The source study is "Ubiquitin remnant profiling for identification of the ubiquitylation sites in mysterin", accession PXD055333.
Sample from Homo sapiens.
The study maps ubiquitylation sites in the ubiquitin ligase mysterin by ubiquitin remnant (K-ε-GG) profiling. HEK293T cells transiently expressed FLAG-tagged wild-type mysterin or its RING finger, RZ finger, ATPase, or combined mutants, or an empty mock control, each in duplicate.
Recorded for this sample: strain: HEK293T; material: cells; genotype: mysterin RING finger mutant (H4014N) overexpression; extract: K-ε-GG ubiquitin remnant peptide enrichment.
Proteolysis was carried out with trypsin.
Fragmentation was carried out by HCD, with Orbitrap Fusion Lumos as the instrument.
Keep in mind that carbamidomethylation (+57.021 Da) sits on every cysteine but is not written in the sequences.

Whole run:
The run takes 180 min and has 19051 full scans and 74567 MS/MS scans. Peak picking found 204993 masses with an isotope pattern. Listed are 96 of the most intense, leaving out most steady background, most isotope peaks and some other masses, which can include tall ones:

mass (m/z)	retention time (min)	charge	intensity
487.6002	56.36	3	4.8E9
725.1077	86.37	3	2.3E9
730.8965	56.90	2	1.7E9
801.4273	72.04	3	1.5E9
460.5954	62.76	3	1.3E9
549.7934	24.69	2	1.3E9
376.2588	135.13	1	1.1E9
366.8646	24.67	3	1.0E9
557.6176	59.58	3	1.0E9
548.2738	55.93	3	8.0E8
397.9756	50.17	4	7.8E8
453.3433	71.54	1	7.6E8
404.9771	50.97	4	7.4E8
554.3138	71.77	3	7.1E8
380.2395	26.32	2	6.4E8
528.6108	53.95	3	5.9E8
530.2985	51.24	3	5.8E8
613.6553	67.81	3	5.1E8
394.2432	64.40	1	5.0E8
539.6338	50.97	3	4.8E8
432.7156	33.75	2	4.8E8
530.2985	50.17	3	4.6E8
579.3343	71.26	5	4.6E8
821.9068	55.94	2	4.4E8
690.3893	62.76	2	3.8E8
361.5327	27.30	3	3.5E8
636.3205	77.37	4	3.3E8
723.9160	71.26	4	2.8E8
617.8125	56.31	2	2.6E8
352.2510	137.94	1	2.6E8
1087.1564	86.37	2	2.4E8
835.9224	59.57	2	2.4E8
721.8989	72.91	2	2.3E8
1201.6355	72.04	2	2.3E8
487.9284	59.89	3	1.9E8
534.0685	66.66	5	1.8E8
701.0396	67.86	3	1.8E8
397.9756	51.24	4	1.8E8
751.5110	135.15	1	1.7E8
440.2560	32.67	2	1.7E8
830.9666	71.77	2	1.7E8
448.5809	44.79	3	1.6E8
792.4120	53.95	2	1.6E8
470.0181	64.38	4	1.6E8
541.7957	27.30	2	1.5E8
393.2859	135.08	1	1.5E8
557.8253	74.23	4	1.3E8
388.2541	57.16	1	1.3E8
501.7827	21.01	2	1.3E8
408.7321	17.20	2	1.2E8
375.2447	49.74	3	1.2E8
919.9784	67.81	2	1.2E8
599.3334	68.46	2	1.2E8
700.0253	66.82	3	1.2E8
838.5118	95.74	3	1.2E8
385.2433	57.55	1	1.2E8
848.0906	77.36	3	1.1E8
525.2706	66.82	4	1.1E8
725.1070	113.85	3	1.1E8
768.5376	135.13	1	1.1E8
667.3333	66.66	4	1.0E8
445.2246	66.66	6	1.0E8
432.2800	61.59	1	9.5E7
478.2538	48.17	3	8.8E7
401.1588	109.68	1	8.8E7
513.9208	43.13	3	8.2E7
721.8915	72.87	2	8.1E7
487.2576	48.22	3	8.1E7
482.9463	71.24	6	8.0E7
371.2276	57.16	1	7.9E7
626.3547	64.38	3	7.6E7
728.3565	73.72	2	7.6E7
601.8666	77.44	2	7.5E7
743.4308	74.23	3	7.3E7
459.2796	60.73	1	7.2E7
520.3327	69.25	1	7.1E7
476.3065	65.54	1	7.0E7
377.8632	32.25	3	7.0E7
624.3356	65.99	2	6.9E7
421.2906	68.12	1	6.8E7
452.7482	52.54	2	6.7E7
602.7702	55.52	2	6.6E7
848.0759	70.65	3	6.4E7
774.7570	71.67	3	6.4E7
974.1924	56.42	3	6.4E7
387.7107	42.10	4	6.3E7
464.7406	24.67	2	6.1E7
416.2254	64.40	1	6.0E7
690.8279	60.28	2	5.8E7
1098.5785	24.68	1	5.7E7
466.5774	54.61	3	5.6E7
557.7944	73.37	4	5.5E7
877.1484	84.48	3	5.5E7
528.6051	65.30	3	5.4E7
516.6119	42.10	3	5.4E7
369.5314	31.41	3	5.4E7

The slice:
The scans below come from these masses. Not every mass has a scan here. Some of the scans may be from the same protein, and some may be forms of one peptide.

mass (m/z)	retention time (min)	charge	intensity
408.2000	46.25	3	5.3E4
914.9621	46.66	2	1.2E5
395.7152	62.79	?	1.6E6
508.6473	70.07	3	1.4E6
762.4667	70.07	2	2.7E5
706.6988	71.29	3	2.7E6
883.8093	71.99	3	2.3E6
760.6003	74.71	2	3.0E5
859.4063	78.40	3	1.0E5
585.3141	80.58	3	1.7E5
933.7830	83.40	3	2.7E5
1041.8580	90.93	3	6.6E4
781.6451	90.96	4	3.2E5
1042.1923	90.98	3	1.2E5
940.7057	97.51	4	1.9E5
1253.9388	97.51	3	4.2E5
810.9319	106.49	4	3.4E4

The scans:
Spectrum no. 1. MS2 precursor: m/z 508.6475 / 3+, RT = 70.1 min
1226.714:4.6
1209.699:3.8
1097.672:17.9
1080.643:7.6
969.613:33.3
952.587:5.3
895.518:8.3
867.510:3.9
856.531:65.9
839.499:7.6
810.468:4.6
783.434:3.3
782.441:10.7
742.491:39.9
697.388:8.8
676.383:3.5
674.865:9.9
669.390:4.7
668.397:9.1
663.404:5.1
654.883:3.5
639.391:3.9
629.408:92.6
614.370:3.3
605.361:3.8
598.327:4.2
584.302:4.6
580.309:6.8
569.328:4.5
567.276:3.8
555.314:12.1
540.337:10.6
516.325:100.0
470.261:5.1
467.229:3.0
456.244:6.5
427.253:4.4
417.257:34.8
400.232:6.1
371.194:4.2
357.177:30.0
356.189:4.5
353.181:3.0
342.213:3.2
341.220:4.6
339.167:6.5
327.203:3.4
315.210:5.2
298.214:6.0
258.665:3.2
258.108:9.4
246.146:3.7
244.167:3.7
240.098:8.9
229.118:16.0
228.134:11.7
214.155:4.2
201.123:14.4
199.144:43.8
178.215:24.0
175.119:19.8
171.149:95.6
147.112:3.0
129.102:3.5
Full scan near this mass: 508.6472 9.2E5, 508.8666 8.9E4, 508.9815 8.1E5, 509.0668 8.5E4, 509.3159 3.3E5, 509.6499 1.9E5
Suggested sequence: VVVEQLNLLVK[GG]R
Estimated probability: 99%
Fragment ions: 175.12 [y1], 417.26 [y2], 516.33 [y3], 258.67 [y3²⁺], 629.41 [y4], 315.21 [y4²⁺], 742.49 [y5], 856.53 [y6], 969.61 [y7], 1097.67 [y8], 1226.71 [y9], 663.40 [y10²⁺], 199.14 [b2], 298.21 [b3], 427.25 [b4], 555.31 [b5], 668.40 [b6], 782.44 [b7], 895.52 [b8], 400.23 [y2-NH3], 839.50 [y6-NH3], 952.59 [y7-NH3], 1080.64 [y8-NH3], 1209.70 [y9-NH3], 654.88 [y10-NH3²⁺], 171.15 [a2], 201.12 [internal VE-CO], 228.13 [internal LN], 229.12 [internal VE], 240.10 [internal EQ-H2O], 258.11 [internal EQ], 339.17 [internal VEQ-H2O], 341.22 [internal LNL], 342.21 [internal VK[GG]], 353.18 [internal EQL-H2O], 357.18 [internal VEQ], 371.19 [internal EQL], 456.24 [internal VVEQ], 470.26 [internal VEQL]

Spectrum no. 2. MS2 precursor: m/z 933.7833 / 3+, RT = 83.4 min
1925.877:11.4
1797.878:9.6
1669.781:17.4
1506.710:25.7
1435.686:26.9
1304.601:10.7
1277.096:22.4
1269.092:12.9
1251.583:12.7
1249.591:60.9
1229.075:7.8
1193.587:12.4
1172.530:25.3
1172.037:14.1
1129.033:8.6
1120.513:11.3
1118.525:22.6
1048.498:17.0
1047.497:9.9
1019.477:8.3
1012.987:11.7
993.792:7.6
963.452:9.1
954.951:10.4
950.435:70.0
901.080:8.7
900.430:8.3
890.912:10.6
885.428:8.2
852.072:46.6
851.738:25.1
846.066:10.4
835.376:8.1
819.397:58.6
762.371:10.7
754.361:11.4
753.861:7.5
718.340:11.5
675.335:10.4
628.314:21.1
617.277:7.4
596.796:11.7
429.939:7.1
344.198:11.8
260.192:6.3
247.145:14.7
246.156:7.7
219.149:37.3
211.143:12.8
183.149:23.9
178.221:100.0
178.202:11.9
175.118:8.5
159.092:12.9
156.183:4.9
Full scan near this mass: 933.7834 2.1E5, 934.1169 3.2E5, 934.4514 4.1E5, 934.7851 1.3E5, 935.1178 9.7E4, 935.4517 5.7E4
Suggested sequence: VFPLSCAVQQYAWGK[GG]MGSNSEVAR
Estimated probability: 99%
Fragment ions: 175.12 [y1], 246.16 [y2], 675.34 [y6], 762.37 [y7], 819.40 [y8], 950.44 [y9], 596.80 [y10²⁺], 1249.59 [y11], 1435.69 [y12], 718.34 [y12²⁺], 1506.71 [y13], 753.86 [y13²⁺], 1669.78 [y14], 835.38 [y14²⁺], 1925.88 [y16], 963.45 [y16²⁺], 1012.99 [y17²⁺], 1048.50 [y18²⁺], 1172.04 [y20²⁺], 1277.10 [y22²⁺], 851.74 [y22³⁺], 247.15 [b2], 344.20 [b3], 1019.48 [b17²⁺], 890.91 [y15-NH3²⁺], 954.95 [y16-NH3²⁺], 1269.09 [b22-NH3²⁺], 1304.60 [b23-NH3²⁺], 219.15 [a2], 183.15 [internal PL-CO], 211.14 [internal PL], 628.31 [internal PLSCAV], 159.09 [imm W], 754.36 [y13²⁺+i], 852.07 [y22³⁺+i], 1172.53 [y20²⁺+i]

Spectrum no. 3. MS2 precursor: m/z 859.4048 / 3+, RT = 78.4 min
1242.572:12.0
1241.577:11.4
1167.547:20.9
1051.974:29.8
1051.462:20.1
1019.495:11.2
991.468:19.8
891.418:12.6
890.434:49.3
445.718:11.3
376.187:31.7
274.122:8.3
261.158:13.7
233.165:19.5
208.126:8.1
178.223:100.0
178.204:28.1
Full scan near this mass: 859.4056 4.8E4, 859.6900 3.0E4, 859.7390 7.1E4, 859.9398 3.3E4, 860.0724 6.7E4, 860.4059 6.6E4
Suggested sequence: FIDVPTLCEM[Oxidation]LSYTPSSSK[GG]DR
Estimated probability: 90%
Fragment ions: 890.43 [y7], 445.72 [y7²⁺], 991.47 [y8], 1241.58 [y10], 1051.46 [y17²⁺], 261.16 [b2], 376.19 [b3], 233.17 [a2], 274.12 [internal LC], 1242.57 [y10+i]

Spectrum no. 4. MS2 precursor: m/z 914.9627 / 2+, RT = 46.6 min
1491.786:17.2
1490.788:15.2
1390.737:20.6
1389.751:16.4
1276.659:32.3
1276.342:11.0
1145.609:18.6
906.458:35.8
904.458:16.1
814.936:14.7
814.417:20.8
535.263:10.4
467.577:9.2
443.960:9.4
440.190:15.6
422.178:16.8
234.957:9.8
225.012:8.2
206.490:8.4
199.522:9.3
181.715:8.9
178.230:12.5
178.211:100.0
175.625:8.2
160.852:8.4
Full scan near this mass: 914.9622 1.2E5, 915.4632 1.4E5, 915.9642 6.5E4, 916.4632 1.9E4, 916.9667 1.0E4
Suggested sequence: NSHTIMQIQCK[GG]GGLK
Estimated probability: 70%
Could also be: NSHTIMQIQCKGGLK[GG] (prob. 20%)
Fragment ions for the leading candidate: 904.46 [y7], 1145.61 [y9], 1276.66 [y10], 1389.75 [y11], 1490.79 [y12], 814.42 [y13²⁺], 440.19 [b4], 422.18 [b4-H2O], 535.26 [b5-H2O], 906.46 [p-NH3²⁺], 1491.79 [y12+i]

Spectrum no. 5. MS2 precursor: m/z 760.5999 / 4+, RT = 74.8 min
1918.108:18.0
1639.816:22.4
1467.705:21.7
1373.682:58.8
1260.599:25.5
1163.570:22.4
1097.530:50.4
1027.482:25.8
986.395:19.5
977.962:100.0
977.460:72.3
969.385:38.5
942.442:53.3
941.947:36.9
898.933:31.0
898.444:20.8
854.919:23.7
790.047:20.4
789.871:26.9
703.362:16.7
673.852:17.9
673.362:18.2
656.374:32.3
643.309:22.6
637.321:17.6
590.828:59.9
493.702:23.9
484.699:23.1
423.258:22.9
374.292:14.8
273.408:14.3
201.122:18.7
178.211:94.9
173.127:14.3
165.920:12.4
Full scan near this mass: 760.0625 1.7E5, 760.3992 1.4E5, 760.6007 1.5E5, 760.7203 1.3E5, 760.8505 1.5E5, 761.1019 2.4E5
Suggested sequence: QTMSHDSQAVASSLQSCFSHLMK[GG]SEK picked at isotope +1
Estimated probability: 30%
Could also be: QTMSHDSQAVASSLQSCFSHLMKSEK[GG] picked at isotope +1 (prob. 25%); other (prob. 45%)
Fragment ions for the leading candidate: 854.92 [y13²⁺], 898.44 [y14²⁺], 941.95 [y15²⁺], 977.46 [y16²⁺], 986.40 [b9], 493.70 [b9²⁺], 789.87 [y12-NH3²⁺], 969.39 [b9-NH3], 484.70 [b9-H2O²⁺], 942.44 [y15²⁺+i], 977.96 [y16²⁺+i]

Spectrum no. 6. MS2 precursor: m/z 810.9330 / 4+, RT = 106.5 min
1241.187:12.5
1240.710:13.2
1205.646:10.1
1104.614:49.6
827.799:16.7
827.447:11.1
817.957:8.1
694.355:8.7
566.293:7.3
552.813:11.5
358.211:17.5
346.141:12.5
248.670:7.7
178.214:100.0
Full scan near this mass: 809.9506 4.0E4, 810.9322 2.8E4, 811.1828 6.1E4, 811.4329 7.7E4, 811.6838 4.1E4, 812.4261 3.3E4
Suggested sequence: DTFNGNLPFLFK[GG]VLSVETPLSIQAHPNK
Estimated probability: 60%
Could also be: other (prob. 40%)
Fragment ions: 358.21 [y3], 694.36 [y6], 1104.61 [y10], 552.81 [y10²⁺], 1205.65 [y11], 346.14 [b3-H2O]

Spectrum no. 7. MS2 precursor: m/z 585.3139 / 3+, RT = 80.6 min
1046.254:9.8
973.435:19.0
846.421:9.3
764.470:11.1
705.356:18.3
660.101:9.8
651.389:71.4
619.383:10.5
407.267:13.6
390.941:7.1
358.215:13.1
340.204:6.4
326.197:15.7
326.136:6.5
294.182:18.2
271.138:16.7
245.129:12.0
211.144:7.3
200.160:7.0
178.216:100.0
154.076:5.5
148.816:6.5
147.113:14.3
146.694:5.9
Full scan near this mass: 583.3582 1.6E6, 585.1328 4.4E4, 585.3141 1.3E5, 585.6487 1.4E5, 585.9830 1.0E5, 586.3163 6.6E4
Suggested sequence: VK[GG]DTFNGNLPFLFK
Estimated probability: 90%
Fragment ions: 147.11 [y1], 294.18 [y2], 407.27 [y3], 651.39 [y5], 326.20 [y5²⁺], 764.47 [y6], 705.36 [b5], 973.44 [b8-NH3], 211.14 [internal LP], 245.13 [internal PF], 358.22 [internal LPF]

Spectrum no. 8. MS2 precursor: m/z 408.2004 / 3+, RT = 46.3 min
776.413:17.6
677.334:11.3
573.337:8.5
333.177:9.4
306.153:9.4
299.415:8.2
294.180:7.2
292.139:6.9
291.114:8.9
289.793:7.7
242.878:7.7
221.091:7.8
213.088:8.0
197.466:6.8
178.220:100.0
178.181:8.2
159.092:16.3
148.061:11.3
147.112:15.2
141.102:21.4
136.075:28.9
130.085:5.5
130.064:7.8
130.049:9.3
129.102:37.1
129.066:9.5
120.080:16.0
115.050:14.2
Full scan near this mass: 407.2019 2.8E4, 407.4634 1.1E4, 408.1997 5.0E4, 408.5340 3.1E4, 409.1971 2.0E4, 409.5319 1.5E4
Suggested sequence: not identified

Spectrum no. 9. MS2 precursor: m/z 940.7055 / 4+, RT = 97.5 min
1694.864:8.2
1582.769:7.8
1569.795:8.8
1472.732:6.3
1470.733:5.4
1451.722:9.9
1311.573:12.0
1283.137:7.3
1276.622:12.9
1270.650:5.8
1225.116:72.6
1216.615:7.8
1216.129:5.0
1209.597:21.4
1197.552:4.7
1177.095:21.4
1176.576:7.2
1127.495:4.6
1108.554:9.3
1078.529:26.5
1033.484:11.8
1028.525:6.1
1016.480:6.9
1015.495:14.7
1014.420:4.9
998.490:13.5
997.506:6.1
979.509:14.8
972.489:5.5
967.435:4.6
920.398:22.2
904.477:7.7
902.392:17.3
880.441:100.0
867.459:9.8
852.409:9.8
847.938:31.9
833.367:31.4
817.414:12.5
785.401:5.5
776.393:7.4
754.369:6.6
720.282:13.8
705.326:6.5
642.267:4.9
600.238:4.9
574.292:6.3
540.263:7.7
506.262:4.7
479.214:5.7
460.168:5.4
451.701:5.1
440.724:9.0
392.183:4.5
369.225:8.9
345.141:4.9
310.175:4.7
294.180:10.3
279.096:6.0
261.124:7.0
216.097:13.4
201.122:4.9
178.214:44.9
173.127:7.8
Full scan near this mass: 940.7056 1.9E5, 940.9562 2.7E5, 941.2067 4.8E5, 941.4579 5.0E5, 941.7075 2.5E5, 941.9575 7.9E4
Suggested sequence: SQEDPYLSIYDPPVPDFTIMK[GG]TEVPGSVTEYK
Estimated probability: 99%
Fragment ions: 310.18 [y2], 540.26 [y4], 880.44 [y8], 440.72 [y8²⁺], 979.51 [y9], 1108.55 [y10], 1209.60 [y11], 1451.72 [y12], 1582.77 [y13], 972.49 [y16²⁺], 1078.53 [y18²⁺], 1225.12 [y21²⁺], 216.10 [b2], 345.14 [b3], 460.17 [b4], 720.28 [b6], 833.37 [b7], 920.40 [b8], 1033.48 [b9], 1311.57 [b11], 1216.62 [y21-NH3²⁺], 902.39 [b8-H2O], 173.13 [internal LS-CO], 201.12 [internal LS], 261.12 [internal PY], 279.10 [internal YD], 294.18 [internal PPV], 392.18 [internal IYD], 479.21 [internal SIYD], 506.26 [internal PPVPD], 705.33 [internal PDFTIM]

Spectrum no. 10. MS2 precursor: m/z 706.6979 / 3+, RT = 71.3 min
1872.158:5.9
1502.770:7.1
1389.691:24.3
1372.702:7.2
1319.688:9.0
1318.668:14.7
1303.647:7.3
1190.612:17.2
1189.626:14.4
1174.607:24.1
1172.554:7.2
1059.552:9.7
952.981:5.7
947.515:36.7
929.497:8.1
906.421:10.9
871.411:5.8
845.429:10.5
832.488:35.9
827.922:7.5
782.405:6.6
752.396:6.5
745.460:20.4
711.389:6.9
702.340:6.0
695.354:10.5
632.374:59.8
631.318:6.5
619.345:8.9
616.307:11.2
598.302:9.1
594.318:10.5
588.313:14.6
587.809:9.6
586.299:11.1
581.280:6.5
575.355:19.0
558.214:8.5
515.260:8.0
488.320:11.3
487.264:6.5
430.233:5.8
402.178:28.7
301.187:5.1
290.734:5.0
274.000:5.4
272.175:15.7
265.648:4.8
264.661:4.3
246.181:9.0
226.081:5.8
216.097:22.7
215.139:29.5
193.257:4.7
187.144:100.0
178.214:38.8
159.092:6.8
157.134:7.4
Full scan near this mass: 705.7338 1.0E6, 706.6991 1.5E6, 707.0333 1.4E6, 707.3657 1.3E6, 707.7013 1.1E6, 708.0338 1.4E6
Suggested sequence: TLSQWIAENQDSLGSK[GG]VK
Estimated probability: 99%
Fragment ions: 246.18 [y2], 488.32 [y3], 575.36 [y4], 632.37 [y5], 745.46 [y6], 832.49 [y7], 947.52 [y8], 1189.63 [y10], 1318.67 [y11], 1389.69 [y12], 695.35 [y12²⁺], 1502.77 [y13], 215.14 [b2], 430.23 [b4], 616.31 [b5], 929.50 [y8-H2O], 586.30 [y10-H2O²⁺], 598.30 [b5-H2O], 711.39 [b6-H2O], 782.41 [b7-H2O], 187.14 [a2], 588.31 [a5], 1059.55 [p²⁺], 216.10 [internal SQ], 402.18 [internal SQW], 515.26 [internal LSQW], 159.09 [imm W]

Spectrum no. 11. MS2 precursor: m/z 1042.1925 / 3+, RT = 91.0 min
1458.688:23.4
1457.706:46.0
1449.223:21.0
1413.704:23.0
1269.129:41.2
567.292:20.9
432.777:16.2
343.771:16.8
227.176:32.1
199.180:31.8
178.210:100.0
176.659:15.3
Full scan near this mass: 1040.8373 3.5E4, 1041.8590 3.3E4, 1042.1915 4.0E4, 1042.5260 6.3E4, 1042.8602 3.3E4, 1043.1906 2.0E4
Suggested sequence: LLASSDPLAQIAEDK[GG]PYAELWMGTHPR picked at isotope +1
Estimated probability: 60%
Could also be: other (prob. 40%)
Fragment ions: 567.29 [y5], 1457.71 [y12], 1269.13 [y21²⁺], 1413.70 [y24²⁺], 1449.22 [y25²⁺], 227.18 [b2], 199.18 [a2]

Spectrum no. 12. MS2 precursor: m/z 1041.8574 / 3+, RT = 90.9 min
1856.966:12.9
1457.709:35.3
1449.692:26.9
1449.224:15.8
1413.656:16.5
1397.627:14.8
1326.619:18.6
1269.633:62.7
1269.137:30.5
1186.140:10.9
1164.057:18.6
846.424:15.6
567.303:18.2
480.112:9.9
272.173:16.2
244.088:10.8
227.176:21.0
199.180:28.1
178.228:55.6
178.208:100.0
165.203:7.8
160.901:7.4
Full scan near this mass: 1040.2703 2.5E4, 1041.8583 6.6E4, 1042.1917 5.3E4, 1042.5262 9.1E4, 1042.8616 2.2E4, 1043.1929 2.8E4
Suggested sequence: LLASSDPLAQIAEDK[GG]PYAELWMGTHPR
Estimated probability: 90%
Fragment ions: 272.17 [y2], 567.30 [y5], 1457.71 [y12], 1164.06 [y19²⁺], 1269.14 [y21²⁺], 227.18 [b2], 199.18 [a2], 1269.63 [y21²⁺+i]

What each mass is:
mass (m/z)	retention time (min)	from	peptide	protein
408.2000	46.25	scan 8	not assigned	-
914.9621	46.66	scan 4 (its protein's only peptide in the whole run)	NSHTIMQIQCK[GG]GGLK (site uncertain)	PIK3CA (rests on one peptide)
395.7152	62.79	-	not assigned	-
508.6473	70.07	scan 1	VVVEQLNLLVK[GG]R	MPI
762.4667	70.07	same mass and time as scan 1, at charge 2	VVVEQLNLLVK[GG]R	MPI
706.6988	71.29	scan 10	TLSQWIAENQDSLGSK[GG]VK	MPI
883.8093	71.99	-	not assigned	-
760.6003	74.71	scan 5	QTMSHDSQAVASSLQSCFSHLMK[GG]SEK picked at isotope +1 (only a guess)	MPI, if the peptide is right
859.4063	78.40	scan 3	FIDVPTLCEM[Oxidation]LSYTPSSSK[GG]DR	MPI
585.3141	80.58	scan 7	VK[GG]DTFNGNLPFLFK	MPI
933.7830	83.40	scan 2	VFPLSCAVQQYAWGK[GG]MGSNSEVAR	MPI
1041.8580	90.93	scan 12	LLASSDPLAQIAEDK[GG]PYAELWMGTHPR	MPI
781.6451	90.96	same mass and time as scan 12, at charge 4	LLASSDPLAQIAEDK[GG]PYAELWMGTHPR	MPI
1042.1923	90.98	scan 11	LLASSDPLAQIAEDK[GG]PYAELWMGTHPR picked at isotope +1 (uncertain)	MPI, if the peptide is right
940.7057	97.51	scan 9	SQEDPYLSIYDPPVPDFTIMK[GG]TEVPGSVTEYK	MPI
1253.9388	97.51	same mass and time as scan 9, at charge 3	SQEDPYLSIYDPPVPDFTIMK[GG]TEVPGSVTEYK	MPI
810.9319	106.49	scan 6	DTFNGNLPFLFK[GG]VLSVETPLSIQAHPNK (uncertain)	MPI, if the peptide is right

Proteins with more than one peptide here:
- Scans 1, 2, 3, 7, 9, 10 and 12: 7 peptides of Mannose-6-phosphate isomerase (MPI, P34949). These scans cover residues 6-56, 70-99, 208-219, 302-322 and 329-360 of its 423 residues. Scans 5, 6 and 11 may belong here too.